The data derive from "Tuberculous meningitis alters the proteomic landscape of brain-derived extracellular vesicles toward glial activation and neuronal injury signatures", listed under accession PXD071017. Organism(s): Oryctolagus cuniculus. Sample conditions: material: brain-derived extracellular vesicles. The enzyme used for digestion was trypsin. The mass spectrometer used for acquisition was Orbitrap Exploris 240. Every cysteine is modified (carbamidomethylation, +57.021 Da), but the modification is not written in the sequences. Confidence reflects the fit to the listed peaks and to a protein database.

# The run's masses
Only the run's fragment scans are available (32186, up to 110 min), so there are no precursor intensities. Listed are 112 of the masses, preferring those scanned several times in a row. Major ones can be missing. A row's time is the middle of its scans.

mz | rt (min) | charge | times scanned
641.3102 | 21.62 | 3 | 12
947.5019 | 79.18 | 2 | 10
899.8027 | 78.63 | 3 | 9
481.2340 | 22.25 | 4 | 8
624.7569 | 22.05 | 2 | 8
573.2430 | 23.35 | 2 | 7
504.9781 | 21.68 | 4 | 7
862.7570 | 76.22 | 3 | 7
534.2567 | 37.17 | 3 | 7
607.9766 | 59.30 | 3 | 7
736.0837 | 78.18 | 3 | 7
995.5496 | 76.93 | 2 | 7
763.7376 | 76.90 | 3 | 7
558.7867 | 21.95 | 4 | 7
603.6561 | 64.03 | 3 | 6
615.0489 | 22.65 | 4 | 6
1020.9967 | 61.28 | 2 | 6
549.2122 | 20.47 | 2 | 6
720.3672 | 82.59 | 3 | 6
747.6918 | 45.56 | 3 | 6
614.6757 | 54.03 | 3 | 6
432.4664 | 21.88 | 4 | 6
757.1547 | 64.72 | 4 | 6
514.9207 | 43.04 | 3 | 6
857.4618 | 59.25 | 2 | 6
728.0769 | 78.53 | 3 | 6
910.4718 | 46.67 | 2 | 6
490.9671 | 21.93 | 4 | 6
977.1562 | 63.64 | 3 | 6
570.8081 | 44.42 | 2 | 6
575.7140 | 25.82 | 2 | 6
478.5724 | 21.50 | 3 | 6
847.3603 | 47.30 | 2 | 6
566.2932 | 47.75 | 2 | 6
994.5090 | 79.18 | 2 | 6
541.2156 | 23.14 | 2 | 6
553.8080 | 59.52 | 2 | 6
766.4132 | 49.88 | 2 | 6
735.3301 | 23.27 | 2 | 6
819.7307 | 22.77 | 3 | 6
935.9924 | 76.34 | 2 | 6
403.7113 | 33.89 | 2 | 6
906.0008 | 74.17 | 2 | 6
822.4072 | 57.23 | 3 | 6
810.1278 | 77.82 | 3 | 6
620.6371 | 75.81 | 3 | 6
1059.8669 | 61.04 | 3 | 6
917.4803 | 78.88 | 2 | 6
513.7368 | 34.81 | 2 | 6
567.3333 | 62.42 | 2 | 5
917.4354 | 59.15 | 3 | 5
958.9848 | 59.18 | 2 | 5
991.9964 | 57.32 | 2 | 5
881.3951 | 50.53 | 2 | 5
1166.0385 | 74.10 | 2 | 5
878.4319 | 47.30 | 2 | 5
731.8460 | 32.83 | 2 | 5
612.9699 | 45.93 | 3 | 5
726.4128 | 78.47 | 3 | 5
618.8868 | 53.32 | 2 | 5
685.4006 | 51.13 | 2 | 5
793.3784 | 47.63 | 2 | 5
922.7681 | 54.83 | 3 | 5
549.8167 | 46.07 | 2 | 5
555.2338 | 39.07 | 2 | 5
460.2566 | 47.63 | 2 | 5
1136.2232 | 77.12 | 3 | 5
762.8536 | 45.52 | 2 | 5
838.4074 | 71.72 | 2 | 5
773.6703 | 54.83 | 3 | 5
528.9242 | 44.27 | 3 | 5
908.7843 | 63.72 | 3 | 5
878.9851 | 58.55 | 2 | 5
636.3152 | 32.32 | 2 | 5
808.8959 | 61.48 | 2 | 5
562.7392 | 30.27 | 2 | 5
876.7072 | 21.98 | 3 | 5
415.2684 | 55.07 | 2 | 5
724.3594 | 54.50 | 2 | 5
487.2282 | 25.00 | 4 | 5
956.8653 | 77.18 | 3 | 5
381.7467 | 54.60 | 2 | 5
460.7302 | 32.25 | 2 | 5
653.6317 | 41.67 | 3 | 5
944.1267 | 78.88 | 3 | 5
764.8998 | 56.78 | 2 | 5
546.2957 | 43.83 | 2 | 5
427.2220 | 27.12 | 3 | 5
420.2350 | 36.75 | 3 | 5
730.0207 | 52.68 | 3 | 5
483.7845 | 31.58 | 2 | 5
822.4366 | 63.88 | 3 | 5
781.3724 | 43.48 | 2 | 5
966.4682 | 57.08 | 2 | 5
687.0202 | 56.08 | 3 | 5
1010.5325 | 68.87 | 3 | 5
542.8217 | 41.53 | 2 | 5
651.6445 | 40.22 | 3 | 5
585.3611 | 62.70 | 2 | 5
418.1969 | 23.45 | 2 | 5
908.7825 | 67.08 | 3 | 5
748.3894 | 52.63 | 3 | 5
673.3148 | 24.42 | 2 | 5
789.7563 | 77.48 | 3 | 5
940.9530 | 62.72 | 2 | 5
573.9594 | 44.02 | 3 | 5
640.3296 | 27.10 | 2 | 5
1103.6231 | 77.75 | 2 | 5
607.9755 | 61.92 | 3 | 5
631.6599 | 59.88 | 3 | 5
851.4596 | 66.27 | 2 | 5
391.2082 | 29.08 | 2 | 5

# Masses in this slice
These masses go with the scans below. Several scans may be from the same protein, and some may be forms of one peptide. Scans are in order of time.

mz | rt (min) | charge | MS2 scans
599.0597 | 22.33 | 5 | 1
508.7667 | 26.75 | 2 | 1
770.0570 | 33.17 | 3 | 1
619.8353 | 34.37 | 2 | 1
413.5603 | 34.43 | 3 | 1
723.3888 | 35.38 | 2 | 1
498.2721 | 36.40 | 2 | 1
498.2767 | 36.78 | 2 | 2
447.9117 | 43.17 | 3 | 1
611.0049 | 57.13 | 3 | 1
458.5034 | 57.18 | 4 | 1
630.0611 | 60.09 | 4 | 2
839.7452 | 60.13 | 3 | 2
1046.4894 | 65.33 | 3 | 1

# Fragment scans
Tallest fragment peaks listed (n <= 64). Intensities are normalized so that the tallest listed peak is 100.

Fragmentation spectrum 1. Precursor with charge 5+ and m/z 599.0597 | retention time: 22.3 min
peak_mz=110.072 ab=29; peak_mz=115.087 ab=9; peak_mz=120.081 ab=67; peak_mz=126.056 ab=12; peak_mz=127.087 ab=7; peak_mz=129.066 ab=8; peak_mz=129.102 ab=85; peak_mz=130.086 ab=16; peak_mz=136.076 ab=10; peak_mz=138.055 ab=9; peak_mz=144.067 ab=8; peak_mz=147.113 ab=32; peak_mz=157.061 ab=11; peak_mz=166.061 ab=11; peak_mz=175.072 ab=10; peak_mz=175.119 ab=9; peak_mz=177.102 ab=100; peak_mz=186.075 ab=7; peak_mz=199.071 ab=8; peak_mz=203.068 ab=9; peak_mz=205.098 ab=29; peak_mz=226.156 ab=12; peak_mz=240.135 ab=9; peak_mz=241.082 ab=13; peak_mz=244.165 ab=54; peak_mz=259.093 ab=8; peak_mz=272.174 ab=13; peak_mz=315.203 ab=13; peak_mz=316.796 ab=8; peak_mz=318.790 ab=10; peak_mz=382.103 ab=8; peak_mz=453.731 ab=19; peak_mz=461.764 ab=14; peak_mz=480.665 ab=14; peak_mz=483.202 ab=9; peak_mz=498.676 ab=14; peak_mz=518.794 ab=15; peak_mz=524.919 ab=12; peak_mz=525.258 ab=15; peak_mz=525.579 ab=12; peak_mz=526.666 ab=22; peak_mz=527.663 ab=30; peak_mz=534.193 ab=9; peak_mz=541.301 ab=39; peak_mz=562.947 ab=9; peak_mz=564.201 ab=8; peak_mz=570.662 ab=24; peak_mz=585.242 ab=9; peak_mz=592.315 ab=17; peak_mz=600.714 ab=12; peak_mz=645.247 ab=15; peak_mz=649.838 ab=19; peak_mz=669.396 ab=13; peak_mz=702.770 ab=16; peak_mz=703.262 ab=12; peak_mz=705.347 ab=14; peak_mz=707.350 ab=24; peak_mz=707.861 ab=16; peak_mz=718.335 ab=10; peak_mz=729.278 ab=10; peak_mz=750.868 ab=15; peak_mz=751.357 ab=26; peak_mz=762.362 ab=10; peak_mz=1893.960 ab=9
Proposed peptides:
  GFEEEHKDSDDDSSDDEQEKKPEAPK (confidence 0.99)
Ion assignments:
* 177.102 = a2
* 129.102 = y1-H2O
* 120.081 = F immonium
* 244.165 = y2
* 541.301 = y5
* 147.113 = y1
* 110.072 = H immonium
* 205.098 = b2
* 707.350 = y12 2+
* 649.838 = y11 2+
* 592.315 = y10 2+
* 130.086 = y1-NH3
* 702.770 = b12 2+
* 645.247 = b11 2+
* 750.868 = y13 2+
* 518.794 = y9-H2O 2+
* 315.203 = y3
* 241.082 = int(EE-H2O)
* 669.396 = y6
* 226.156 = y2-H2O
* 157.061 = int(SS-H2O)
* 729.278 = b6
* 175.072 = int(SS)
* 203.068 = int(DS)
* 259.093 = int(EE)

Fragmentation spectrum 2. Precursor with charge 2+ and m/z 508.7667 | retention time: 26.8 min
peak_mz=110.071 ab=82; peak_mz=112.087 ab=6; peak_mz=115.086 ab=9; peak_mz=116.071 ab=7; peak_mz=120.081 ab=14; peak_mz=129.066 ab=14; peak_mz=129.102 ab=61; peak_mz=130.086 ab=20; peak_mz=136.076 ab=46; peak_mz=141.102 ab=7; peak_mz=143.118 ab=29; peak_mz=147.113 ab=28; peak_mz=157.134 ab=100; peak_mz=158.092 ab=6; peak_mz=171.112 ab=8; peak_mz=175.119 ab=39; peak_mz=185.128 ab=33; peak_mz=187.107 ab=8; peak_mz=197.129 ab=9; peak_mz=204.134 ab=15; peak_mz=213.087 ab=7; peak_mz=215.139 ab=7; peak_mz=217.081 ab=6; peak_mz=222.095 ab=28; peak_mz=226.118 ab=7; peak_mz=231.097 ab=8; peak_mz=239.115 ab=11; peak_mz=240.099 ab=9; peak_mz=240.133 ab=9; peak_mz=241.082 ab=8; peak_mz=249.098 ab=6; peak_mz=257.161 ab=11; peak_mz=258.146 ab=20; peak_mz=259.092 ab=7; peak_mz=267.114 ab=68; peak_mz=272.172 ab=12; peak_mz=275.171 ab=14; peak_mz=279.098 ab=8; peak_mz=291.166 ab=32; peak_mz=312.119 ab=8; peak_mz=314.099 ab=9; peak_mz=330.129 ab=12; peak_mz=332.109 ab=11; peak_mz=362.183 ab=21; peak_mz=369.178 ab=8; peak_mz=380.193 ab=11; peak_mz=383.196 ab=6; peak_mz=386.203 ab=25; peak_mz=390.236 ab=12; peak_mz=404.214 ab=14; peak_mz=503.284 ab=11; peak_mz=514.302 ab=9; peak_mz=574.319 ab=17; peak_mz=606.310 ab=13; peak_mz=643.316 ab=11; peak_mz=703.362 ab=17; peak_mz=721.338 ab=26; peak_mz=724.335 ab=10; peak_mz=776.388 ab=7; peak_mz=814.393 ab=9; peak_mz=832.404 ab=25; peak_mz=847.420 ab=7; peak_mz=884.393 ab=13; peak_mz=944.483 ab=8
Proposed peptides:
  ALEEAVEQK (confidence 0.99)
Ion assignments:
* 157.134 = a2
* 129.102 = y1-H2O
* 185.128 = b2
* 147.113 = y1
* 832.404 = y7
* 386.203 = y3-H2O
* 130.086 = y1-NH3
* 258.146 = y2-NH3
* 703.362 = y6
* 574.319 = y5
* 275.171 = y2
* 404.214 = y3
* 330.129 = int(EEA)
* 503.284 = y4
* 257.161 = y2-H2O
* 814.393 = y7-H2O
* 312.119 = int(EEA-H2O)

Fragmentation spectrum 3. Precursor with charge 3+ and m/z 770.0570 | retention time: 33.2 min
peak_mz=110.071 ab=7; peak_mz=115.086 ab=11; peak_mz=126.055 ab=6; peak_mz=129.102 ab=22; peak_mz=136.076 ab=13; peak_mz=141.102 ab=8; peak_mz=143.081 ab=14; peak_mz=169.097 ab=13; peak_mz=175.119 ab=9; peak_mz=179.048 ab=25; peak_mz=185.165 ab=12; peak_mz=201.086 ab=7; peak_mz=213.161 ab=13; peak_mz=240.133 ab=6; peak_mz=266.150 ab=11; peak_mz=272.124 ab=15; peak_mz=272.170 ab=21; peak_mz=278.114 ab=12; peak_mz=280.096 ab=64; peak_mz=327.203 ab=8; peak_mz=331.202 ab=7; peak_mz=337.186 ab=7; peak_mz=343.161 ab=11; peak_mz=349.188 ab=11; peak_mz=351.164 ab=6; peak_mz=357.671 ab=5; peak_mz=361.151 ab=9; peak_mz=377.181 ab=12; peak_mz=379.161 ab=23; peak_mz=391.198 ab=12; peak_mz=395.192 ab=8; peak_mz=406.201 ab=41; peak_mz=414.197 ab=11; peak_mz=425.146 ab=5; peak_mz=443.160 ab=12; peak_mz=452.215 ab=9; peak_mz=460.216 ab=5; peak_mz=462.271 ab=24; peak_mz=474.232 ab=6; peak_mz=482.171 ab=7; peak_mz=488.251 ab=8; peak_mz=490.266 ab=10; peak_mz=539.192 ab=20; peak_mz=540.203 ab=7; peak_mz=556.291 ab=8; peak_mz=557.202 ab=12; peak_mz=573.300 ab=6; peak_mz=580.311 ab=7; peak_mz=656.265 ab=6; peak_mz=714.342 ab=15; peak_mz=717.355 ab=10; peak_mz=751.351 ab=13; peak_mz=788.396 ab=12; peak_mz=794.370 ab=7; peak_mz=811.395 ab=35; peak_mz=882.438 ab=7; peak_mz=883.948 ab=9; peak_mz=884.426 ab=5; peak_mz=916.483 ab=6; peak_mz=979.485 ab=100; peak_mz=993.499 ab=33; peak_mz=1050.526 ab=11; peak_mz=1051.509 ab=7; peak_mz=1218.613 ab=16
Proposed peptides:
  AAEAAKPPAEGPPAAPAPPESEPR (confidence 0.99)
Ion assignments:
* 979.485 = y9
* 406.201 = y7 2+
* 811.395 = y7
* 993.499 = b11
* 272.170 = y2
* 1218.613 = y12
* 714.342 = y6
* 272.124 = b3
* 143.081 = b2
* 169.097 = int(PA)
* 266.150 = int(PPA)
* 1050.526 = y10
* 414.197 = b5
* 115.086 = a2
* 343.161 = b4
* 883.948 = y18 2+
* 452.215 = int(PPAEG)
* 175.119 = y1
* 141.102 = int(PA-CO)
* 395.192 = int(PPAE)
* 488.251 = y4
* 337.186 = int(PPAA)
* 794.370 = y7-NH3
* 201.086 = int(AE)
* 882.438 = y8
* 240.133 = int(PAA)
* 357.671 = y6 2+

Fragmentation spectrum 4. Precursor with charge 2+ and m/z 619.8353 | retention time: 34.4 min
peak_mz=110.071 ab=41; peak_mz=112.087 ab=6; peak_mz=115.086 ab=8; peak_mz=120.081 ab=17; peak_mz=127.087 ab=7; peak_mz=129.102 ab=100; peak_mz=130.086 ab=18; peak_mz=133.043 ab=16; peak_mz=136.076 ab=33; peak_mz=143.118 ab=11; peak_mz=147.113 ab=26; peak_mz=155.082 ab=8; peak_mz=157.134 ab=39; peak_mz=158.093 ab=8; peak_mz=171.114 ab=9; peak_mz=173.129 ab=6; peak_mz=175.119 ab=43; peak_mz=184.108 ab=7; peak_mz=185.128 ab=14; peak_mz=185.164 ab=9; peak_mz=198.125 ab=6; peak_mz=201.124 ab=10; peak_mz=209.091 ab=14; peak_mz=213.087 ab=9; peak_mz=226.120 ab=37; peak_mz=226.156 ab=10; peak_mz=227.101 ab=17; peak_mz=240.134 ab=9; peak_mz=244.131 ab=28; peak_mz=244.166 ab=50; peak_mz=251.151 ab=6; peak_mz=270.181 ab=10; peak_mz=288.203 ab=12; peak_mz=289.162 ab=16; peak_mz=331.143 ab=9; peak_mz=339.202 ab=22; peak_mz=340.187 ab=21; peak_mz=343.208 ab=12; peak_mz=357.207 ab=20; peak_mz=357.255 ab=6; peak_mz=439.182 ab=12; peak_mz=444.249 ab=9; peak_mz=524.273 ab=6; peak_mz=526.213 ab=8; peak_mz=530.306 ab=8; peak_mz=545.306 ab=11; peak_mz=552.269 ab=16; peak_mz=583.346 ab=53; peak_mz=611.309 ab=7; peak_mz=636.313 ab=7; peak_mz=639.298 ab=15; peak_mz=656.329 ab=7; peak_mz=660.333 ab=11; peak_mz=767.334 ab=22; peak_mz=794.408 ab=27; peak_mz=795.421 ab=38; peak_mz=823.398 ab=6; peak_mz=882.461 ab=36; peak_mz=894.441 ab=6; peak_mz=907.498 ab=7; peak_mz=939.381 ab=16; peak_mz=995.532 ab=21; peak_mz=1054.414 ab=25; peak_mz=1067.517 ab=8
Proposed peptides:
  DKLSPDPELPK (confidence 0.99)
Ion assignments:
* 129.102 = y1-H2O
* 583.346 = y5
* 244.166 = y2
* 795.421 = y7
* 226.120 = b2-H2O
* 882.461 = y8
* 244.131 = b2
* 147.113 = y1
* 339.202 = b3-H2O
* 340.187 = b3-NH3
* 995.532 = y9
* 130.086 = y1-NH3
* 227.101 = b2-NH3
* 552.269 = int(PDPEL)
* 639.298 = b6-NH3
* 439.182 = int(PDPE)
* 226.156 = y2-H2O
* 444.249 = b4
* 656.329 = b6
* 524.273 = b5-NH3
* 357.255 = y3

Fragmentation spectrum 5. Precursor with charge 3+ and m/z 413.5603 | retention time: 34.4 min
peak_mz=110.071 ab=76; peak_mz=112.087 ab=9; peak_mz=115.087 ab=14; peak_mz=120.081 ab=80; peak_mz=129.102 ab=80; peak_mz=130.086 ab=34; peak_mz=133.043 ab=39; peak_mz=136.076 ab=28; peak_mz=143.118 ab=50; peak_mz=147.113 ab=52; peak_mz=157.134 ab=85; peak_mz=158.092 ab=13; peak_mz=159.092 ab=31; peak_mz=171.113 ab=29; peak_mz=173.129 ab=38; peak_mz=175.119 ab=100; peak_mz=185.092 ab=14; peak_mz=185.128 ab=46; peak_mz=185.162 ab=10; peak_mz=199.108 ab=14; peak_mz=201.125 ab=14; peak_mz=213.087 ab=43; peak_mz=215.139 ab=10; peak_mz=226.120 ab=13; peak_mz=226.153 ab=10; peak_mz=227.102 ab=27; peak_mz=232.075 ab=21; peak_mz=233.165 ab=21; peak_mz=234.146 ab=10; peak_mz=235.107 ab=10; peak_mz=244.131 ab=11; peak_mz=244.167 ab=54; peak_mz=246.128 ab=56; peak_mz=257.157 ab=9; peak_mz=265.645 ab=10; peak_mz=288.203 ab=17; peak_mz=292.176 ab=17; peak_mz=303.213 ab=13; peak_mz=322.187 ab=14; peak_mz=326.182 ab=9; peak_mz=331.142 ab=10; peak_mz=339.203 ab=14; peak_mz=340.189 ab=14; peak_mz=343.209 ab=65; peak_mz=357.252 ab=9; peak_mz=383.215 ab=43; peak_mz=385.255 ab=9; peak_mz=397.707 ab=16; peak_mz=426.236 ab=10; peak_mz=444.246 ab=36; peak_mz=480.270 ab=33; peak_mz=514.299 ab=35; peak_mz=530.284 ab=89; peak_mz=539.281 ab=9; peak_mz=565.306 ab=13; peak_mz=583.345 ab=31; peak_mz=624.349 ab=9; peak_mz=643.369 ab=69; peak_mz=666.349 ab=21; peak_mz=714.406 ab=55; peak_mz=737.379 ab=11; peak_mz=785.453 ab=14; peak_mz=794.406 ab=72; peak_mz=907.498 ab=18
Same neutral mass as scan 4, at another charge and at about the same time. Recurring here: scan 4's b2, b4, y1, y2, y3 and y5.
Proposed peptides:
  DKLSPDPELPK (confidence 0.99)
Ion assignments:
* 129.102 = y1-H2O
* 244.167 = y2
* 147.113 = y1
* 444.246 = b4
* 130.086 = y1-NH3
* 583.345 = y5
* 227.102 = b2-NH3
* 292.176 = y5 2+
* 339.203 = b3-H2O
* 340.189 = b3-NH3
* 226.120 = b2-H2O
* 244.131 = b2
* 426.236 = b4-H2O
* 226.153 = y2-H2O
* 357.252 = y3
Further peaks fit a co-eluting peptide: VACIGAWHPAR (3+), giving b2 171.113, y1 175.119, b3 331.142, y3 343.209, y4 480.270, y5 666.349, y7 794.406, y8 907.498

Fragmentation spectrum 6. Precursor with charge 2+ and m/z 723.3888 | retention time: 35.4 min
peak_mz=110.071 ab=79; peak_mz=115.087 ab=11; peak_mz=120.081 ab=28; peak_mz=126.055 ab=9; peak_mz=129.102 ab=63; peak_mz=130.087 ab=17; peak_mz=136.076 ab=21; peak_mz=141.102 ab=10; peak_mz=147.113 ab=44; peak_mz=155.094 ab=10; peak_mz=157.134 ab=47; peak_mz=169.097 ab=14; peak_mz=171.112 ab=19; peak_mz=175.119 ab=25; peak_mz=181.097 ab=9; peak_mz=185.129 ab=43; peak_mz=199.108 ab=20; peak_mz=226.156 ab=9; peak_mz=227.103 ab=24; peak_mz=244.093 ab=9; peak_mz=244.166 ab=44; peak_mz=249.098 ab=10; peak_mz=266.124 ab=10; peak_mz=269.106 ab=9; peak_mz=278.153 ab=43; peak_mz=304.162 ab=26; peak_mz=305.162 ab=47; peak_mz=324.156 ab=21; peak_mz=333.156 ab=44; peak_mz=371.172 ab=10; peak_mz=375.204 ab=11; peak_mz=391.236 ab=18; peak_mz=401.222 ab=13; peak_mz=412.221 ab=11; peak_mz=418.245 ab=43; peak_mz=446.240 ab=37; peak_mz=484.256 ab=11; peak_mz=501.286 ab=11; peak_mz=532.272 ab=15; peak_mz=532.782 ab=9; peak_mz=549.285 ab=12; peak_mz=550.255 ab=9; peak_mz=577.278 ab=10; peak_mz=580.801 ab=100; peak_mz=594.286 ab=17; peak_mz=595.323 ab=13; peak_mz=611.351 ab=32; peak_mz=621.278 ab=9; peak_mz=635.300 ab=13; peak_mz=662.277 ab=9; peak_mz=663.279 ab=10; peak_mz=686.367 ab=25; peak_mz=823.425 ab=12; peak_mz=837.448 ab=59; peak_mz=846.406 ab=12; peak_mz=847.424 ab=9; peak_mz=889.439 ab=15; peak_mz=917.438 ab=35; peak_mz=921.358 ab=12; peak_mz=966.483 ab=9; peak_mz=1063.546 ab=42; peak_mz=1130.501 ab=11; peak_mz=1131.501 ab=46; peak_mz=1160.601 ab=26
Proposed peptides:
  AITPPEPEPAGAAPK (confidence 0.99)
Ion assignments:
* 580.801 = y12 2+
* 129.102 = y1-H2O
* 837.448 = y9
* 157.134 = a2
* 244.166 = y2
* 147.113 = y1
* 185.129 = b2
* 1063.546 = y11
* 611.351 = y7
* 1160.601 = y12
* 324.156 = int(PPE)
* 130.087 = y1-NH3
* 532.272 = y11 2+
* 550.255 = int(PPEPE)
* 226.156 = y2-H2O
* 966.483 = y10

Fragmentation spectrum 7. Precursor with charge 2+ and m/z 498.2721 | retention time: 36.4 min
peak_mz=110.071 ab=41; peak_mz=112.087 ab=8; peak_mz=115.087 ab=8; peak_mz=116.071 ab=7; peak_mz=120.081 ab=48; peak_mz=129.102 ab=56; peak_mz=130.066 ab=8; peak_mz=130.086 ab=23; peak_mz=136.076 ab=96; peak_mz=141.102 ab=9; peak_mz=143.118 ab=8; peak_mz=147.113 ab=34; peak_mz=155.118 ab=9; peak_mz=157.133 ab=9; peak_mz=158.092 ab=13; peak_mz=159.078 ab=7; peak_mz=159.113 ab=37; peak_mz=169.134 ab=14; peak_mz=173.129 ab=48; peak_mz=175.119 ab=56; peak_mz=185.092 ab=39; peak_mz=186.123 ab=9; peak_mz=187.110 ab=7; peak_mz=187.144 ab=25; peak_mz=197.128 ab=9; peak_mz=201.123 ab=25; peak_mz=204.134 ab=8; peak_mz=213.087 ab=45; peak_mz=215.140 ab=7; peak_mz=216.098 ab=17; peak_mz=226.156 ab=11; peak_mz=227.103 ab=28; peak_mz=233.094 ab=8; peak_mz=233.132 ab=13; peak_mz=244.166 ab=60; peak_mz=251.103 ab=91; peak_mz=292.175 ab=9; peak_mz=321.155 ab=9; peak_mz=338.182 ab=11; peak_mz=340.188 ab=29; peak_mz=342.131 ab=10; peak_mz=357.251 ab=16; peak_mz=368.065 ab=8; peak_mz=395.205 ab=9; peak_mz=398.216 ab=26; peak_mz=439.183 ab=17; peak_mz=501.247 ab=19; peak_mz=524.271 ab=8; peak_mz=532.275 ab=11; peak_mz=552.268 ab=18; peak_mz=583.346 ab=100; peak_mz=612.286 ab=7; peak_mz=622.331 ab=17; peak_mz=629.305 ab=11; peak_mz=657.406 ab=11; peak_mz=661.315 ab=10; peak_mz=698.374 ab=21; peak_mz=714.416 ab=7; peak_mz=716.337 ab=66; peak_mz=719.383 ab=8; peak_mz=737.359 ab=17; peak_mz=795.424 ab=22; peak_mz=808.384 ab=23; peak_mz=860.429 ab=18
Relative to scan 4, the neutral mass is about 243.13 Da lighter. Recurring here: scan 4's y1, y2, y3, y5 and y7. Moved by the same mass: scan 4's b4 to 201.123 (b2 here).
Proposed peptides:
  LSPDPELPK (confidence 0.99)
Ion assignments:
* 583.346 = y5
* 244.166 = y2
* 129.102 = y1-H2O
* 173.129 = a2
* 147.113 = y1
* 340.188 = int(PEL)
* 398.216 = y7 2+
* 201.123 = b2
* 130.086 = y1-NH3
* 795.424 = y7
* 698.374 = y6
* 552.268 = int(PDPEL)
* 439.183 = int(PDPE)
* 357.251 = y3
* 226.156 = y2-H2O
* 342.131 = int(DPE)
* 292.175 = y5 2+

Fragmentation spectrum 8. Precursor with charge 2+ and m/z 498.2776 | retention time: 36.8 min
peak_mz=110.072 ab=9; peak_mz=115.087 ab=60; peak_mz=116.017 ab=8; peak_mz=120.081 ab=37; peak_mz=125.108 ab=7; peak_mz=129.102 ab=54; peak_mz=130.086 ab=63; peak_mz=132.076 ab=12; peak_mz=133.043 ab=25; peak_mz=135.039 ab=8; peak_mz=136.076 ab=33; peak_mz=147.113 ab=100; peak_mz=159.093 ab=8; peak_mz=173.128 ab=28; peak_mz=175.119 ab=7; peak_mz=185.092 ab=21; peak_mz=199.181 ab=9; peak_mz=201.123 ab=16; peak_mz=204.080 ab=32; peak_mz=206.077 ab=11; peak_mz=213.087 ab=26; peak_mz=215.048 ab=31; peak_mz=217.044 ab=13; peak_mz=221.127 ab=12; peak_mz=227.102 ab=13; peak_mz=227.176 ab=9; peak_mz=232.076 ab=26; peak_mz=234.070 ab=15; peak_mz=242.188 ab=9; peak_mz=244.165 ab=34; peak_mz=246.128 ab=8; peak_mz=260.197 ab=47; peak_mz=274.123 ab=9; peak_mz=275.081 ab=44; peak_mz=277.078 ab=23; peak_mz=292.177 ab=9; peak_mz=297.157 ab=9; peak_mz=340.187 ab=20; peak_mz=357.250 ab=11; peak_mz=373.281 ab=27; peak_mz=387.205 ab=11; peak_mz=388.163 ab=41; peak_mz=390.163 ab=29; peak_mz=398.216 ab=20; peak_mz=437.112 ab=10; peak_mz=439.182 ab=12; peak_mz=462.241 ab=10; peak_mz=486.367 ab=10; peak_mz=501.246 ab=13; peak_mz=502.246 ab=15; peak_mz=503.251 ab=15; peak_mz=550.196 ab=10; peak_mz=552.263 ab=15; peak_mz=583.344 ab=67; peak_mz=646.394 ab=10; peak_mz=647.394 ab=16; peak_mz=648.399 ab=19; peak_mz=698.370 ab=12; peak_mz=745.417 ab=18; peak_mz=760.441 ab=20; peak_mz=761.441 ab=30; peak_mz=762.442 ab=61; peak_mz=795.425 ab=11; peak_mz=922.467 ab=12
The same precursor as scan 7 and at about the same time. The peaks in common include scan 7's y1, y2, y3, y5, y5 2+, y6, y7 and y7 2+.
Proposed peptides:
  LSPDPELPK (confidence 0.90)
Ion assignments:
* 147.113 = y1
* 583.344 = y5
* 130.086 = y1-NH3
* 129.102 = y1-H2O
* 244.165 = y2
* 173.128 = a2
* 398.216 = y7 2+
* 340.187 = int(PEL)
* 201.123 = b2
* 552.263 = int(PDPEL)
* 698.370 = y6
* 439.182 = int(PDPE)
* 357.250 = y3
* 795.425 = y7
* 292.177 = y5 2+

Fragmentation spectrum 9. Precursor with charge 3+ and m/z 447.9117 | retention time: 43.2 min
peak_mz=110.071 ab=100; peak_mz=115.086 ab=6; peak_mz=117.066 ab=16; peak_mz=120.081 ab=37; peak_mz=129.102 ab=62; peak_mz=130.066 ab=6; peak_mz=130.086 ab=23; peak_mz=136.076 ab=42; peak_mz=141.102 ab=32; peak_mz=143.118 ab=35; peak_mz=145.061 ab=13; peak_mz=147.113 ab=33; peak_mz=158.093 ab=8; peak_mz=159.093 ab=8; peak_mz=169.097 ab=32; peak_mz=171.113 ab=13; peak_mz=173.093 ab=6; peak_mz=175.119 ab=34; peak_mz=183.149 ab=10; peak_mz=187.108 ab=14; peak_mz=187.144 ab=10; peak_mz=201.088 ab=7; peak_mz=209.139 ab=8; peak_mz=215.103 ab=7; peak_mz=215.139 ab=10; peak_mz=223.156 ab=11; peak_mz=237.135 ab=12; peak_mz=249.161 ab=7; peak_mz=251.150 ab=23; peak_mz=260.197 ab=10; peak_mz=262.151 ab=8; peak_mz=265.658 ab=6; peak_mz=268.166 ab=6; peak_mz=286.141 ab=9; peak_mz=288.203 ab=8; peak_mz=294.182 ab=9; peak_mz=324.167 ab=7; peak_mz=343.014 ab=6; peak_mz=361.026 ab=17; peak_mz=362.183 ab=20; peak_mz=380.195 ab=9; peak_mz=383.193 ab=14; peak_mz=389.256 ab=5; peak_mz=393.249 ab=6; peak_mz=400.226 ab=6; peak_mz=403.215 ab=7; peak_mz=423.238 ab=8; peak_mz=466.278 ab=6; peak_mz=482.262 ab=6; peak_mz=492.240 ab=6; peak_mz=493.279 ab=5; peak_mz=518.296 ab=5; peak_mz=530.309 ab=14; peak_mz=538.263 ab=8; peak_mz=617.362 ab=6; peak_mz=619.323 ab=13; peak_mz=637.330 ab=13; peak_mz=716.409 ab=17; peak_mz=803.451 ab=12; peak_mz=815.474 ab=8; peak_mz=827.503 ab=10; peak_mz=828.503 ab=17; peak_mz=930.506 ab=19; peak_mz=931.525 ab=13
Proposed peptides:
  GSPAVDVSVHVFK (confidence 0.99)
Ion assignments:
* 110.071 = H immonium
* 129.102 = y1-H2O
* 120.081 = F immonium
* 147.113 = y1
* 130.086 = y1-NH3
* 930.506 = y8
* 716.409 = y6
* 117.066 = a2
* 530.309 = y4
* 383.193 = int(PAVD)
* 145.061 = b2
* 294.182 = y2
* 286.141 = int(AVD)
* 815.474 = y7
* 423.238 = int(VSVH)
* 324.167 = int(SVH)
* 268.166 = int(PAV)
* 393.249 = y3
* 265.658 = y4 2+
* 482.262 = int(PAVDV)
Further peaks fit a co-eluting peptide: HLEINPDHPIVETLR (4+), giving y1 175.119, b2 251.150, y2 288.203, b3 380.195, b4 493.279, y4 518.296, y5 617.362, y7 827.503

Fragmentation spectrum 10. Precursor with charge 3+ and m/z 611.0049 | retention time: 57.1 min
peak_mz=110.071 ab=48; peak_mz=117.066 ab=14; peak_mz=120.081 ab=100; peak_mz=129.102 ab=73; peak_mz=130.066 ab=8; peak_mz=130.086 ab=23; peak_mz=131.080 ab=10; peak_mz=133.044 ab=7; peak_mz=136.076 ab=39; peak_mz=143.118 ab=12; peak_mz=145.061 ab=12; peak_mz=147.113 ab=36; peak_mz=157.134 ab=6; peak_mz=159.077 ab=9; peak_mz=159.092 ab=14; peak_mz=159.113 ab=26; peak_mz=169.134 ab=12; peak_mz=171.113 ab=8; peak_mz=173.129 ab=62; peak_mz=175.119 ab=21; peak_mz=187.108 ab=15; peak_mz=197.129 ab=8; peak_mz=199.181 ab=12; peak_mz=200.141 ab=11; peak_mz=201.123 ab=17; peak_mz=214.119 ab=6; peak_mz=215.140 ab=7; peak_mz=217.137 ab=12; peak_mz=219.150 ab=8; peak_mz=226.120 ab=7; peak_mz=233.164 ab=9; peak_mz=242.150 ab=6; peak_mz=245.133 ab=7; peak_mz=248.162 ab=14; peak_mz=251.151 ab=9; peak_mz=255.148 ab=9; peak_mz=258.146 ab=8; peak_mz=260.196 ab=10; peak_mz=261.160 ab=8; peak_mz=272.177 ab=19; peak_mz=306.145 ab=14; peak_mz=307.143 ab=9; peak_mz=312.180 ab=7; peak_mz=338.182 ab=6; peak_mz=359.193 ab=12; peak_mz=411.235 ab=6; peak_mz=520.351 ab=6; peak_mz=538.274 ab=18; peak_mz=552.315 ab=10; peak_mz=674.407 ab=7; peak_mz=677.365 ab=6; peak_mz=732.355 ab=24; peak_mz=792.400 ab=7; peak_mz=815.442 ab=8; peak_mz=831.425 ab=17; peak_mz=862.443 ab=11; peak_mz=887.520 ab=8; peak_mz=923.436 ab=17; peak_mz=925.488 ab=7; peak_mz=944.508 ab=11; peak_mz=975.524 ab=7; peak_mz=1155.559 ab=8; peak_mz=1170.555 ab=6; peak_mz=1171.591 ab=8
Proposed peptides:
  SAFLLQNLLVGHPEHR (confidence 0.99)
Ion assignments:
* 120.081 = F immonium
* 110.071 = H immonium
* 732.355 = y6
* 175.119 = y1
* 538.274 = y4
* 831.425 = y7
* 306.145 = b3
* 944.508 = y8
* 131.080 = a2
* 159.077 = b2
* 312.180 = y2

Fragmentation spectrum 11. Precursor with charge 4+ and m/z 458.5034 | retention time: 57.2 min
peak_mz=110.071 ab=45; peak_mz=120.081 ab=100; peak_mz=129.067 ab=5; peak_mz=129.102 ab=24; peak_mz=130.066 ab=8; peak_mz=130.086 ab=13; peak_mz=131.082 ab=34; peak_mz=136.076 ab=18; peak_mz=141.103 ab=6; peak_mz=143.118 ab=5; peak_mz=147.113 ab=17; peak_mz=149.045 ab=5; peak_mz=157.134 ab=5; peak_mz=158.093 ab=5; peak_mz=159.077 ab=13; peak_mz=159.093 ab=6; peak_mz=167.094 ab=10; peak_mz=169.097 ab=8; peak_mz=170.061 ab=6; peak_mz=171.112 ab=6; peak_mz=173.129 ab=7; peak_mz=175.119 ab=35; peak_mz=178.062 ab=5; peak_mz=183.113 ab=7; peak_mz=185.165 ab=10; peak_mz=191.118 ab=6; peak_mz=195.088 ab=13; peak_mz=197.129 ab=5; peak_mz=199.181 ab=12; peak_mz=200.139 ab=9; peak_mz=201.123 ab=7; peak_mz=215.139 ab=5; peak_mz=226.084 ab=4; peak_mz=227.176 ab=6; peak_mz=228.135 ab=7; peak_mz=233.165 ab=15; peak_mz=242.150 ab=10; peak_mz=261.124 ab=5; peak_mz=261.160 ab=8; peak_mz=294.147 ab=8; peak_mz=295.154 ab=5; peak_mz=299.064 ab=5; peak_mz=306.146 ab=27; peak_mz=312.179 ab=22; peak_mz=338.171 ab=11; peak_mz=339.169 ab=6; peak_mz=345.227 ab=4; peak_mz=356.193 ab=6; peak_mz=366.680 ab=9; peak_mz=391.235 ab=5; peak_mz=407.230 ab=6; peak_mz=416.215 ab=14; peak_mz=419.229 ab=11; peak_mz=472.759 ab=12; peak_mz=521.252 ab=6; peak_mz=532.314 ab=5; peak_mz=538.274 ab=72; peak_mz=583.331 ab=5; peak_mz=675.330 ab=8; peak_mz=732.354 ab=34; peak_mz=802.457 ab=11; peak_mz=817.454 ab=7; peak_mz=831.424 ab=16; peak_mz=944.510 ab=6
Same neutral mass as scan 10, at another charge and at about the same time. Shared peaks include that scan's b2, b3, y1, y2, y4, y6, y7 and y8.
Proposed peptides:
  SAFLLQNLLVGHPEHR (confidence 0.99)
Ion assignments:
* 120.081 = F immonium
* 538.274 = y4
* 110.071 = H immonium
* 175.119 = y1
* 131.082 = a2
* 732.354 = y6
* 306.146 = b3
* 312.179 = y2
* 831.424 = y7
* 233.165 = int(FL-CO)
* 416.215 = y7 2+
* 159.077 = b2
* 195.088 = int(GH)
* 199.181 = int(LL-CO)
* 472.759 = y8 2+
* 419.229 = b4
* 338.171 = y5 2+
* 242.150 = int(LQ)
* 167.094 = int(GH-CO)
* 366.680 = y6 2+
* 200.139 = int(NL-CO)
* 261.160 = int(FL)
* 675.330 = y5
* 228.135 = int(NL)
* 521.252 = y4-NH3
* 944.510 = y8
* 227.176 = int(LL)
* 356.193 = int(LQN)
* 158.093 = y1-NH3
* 391.235 = a4
* 295.154 = y2-NH3
* 532.314 = b5

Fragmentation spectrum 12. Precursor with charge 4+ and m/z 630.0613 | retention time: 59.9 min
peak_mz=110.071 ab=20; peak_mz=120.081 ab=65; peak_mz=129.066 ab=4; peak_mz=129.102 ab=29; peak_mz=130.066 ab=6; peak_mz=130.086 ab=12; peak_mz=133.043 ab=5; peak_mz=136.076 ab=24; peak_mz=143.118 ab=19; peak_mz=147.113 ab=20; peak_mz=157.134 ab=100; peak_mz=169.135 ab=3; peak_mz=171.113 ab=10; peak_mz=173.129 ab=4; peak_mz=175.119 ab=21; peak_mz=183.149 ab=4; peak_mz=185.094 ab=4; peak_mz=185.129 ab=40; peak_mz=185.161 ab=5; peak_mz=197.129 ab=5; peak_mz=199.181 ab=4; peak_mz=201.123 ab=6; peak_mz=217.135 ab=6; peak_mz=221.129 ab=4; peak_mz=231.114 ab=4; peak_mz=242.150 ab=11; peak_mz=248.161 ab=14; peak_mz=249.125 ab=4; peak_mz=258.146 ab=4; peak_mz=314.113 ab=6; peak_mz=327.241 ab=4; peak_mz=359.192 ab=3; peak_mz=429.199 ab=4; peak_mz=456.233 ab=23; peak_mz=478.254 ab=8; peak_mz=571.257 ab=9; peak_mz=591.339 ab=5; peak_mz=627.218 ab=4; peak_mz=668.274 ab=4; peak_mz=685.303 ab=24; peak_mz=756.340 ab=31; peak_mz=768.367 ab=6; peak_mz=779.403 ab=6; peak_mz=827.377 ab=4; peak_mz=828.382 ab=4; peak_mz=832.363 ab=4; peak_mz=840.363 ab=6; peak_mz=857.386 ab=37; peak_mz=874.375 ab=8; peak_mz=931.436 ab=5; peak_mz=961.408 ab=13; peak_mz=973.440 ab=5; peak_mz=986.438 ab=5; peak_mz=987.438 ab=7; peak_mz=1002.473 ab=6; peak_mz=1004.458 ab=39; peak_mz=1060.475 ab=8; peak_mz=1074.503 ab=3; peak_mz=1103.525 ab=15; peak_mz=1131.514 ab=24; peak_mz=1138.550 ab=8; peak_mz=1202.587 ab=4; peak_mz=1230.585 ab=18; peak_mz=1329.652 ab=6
Proposed peptides:
  ALGISPFHEYAEVVFTANDSGHR (confidence 0.99)
Ion assignments:
* 157.134 = a2
* 120.081 = F immonium
* 185.129 = b2
* 1004.458 = y9
* 857.386 = y8
* 756.340 = y7
* 685.303 = y6
* 136.076 = Y immonium
* 456.233 = y4
* 175.119 = y1
* 110.071 = H immonium
* 143.118 = int(LG-CO)
* 1103.525 = y10
* 242.150 = b3
* 171.113 = int(LG)
* 571.257 = y5
* 1138.550 = y20 2+
* 987.438 = y9-NH3
* 201.123 = int(IS)
* 840.363 = y8-NH3
* 986.438 = y9-H2O
* 249.125 = int(FT)
* 173.129 = int(IS-CO)
* 185.094 = int(SP)
* 221.129 = int(FT-CO)
* 1202.587 = y11
* 429.199 = y8 2+
* 258.146 = int(GIS)
* 231.114 = int(FT-H2O)
* 668.274 = y6-NH3

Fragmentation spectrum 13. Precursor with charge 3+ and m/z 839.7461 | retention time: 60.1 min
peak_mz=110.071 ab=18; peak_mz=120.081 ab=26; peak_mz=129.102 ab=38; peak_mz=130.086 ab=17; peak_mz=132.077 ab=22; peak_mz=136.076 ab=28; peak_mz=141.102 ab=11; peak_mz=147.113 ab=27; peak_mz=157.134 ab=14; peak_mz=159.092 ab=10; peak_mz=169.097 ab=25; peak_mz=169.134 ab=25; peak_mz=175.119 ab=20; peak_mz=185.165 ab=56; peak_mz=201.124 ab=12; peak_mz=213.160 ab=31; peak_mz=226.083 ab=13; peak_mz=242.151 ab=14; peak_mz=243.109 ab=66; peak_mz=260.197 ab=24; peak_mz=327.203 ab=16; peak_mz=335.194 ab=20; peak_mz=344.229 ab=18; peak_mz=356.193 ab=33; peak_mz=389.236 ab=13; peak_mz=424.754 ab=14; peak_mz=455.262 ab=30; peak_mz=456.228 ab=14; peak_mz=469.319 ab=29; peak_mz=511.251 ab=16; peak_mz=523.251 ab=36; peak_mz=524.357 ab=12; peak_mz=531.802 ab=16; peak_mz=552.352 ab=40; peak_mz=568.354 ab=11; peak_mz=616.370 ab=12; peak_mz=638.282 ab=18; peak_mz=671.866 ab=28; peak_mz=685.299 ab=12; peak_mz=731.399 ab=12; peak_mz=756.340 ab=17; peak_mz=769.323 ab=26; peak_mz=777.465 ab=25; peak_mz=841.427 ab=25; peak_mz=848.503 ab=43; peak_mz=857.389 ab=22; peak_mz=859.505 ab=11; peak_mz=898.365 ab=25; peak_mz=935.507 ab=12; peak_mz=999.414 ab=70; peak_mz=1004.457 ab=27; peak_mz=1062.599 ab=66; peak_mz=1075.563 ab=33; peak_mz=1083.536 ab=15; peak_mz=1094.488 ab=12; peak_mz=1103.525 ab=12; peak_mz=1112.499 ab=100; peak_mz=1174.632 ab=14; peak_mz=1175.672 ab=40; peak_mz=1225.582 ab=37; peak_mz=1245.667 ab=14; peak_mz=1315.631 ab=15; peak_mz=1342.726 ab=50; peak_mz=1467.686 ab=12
The same neutral mass as scan 12, in a different charge state and at about the same time. Shared peaks include that scan's b3, y1, y4, y6, y7, y8, y9 and y10.
Proposed peptides:
  ALGISPFHEYAEVVFTANDSGHR (confidence 0.90)
Ion assignments:
* 136.076 = Y immonium
* 1004.457 = y9
* 120.081 = F immonium
* 857.389 = y8
* 175.119 = y1
* 110.071 = H immonium
* 756.340 = y7
* 1315.631 = b12
* 157.134 = a2
* 456.228 = y4
* 242.151 = b3
* 1103.525 = y10
* 685.299 = y6
Further peaks fit a co-eluting peptide: VINQILTEMDGMSTK (2+), giving y1 147.113, b2 213.160, b3 327.203, y3 335.194, b4 455.262, y6 638.282, y7 769.323, y8 898.365, y9 999.414, y10 1112.499, y11 1225.582, y13 1467.686

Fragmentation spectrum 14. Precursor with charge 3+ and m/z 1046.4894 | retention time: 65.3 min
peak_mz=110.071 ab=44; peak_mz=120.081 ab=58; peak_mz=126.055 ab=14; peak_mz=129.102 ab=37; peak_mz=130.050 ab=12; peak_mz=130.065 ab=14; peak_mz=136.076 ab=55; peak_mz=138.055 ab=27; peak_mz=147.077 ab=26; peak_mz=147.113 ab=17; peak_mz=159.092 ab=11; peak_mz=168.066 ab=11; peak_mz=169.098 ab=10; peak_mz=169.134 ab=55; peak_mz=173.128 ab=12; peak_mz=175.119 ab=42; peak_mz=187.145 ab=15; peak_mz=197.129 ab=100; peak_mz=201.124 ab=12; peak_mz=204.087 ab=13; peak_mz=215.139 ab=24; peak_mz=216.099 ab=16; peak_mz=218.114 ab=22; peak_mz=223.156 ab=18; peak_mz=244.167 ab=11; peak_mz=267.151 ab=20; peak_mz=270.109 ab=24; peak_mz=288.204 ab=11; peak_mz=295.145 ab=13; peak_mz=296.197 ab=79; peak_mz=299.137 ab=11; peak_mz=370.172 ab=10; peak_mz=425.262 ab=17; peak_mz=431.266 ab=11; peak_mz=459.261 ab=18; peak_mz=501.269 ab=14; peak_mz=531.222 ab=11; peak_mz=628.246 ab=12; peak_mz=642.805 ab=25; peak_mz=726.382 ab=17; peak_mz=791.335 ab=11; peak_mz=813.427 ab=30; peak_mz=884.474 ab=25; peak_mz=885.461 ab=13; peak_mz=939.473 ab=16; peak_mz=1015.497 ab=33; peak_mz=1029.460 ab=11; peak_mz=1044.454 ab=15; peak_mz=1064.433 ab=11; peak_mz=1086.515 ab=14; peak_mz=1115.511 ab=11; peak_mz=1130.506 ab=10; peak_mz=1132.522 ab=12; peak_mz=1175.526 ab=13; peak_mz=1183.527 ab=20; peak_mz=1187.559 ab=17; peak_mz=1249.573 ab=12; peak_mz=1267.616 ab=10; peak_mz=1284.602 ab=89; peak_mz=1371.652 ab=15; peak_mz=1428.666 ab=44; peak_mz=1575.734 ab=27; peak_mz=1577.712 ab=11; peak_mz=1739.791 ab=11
Proposed peptides:
  LTVPVVYPDGTEQYFGSPGDMASTAEHIR (confidence 0.90)
Ion assignments:
* 197.129 = b2-H2O
* 1284.602 = y12
* 296.197 = b3-H2O
* 120.081 = F immonium
* 136.076 = Y immonium
* 110.071 = H immonium
* 1428.666 = y14
* 175.119 = y1
* 1015.497 = y9
* 813.427 = y7
* 1575.734 = y15
* 642.805 = y12 2+
* 884.474 = y8
* 215.139 = b2
* 270.109 = int(PDG)
* 1183.527 = y22 2+
* 459.261 = int(PVVY)
* 726.382 = y6
* 1187.559 = y11
* 425.262 = y3
* 187.145 = a2
* 1371.652 = y13
* 173.128 = int(TV-CO)
* 201.124 = int(TV)
* 299.137 = int(GSPG)
* 288.204 = y2
* 1130.506 = y10

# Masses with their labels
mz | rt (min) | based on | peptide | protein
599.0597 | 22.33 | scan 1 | GFEEEHKDSDDDSSDDEQEKKPEAPK | SF3B2
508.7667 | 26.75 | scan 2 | ALEEAVEQK | a variant or close relative of MYH10
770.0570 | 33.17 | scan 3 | AAEAAKPPAEGPPAAPAPPESEPR | TCEAL6
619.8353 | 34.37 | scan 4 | DKLSPDPELPK | SMARCC1
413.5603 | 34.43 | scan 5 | DKLSPDPELPK | SMARCC1
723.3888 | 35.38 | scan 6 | AITPPEPEPAGAAPK | BCAS1
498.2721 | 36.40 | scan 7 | LSPDPELPK | SMARCC1
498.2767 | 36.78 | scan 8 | LSPDPELPK | SMARCC1
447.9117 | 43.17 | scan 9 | GSPAVDVSVHVFK | TTR
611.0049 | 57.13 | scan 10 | SAFLLQNLLVGHPEHR | HSPBP1
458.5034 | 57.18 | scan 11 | SAFLLQNLLVGHPEHR | HSPBP1
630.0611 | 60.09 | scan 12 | ALGISPFHEYAEVVFTANDSGHR | TTR
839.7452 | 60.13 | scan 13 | ALGISPFHEYAEVVFTANDSGHR | TTR
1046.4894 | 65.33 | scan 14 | LTVPVVYPDGTEQYFGSPGDMASTAEHIR | SESTD1

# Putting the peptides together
- Scans 4, 5, 7 and 8: 2 peptides of SWI/SNF related BAF chromatin remodeling complex subunit C1 (SMARCC1, A0A5F9CHJ2). These scans cover residues 277-287 of its 668 residues.
- Scans 9, 12 and 13: 2 peptides of Transthyretin (TTR, P07489). These scans cover residues 22-34 and 81-103 of its 127 residues.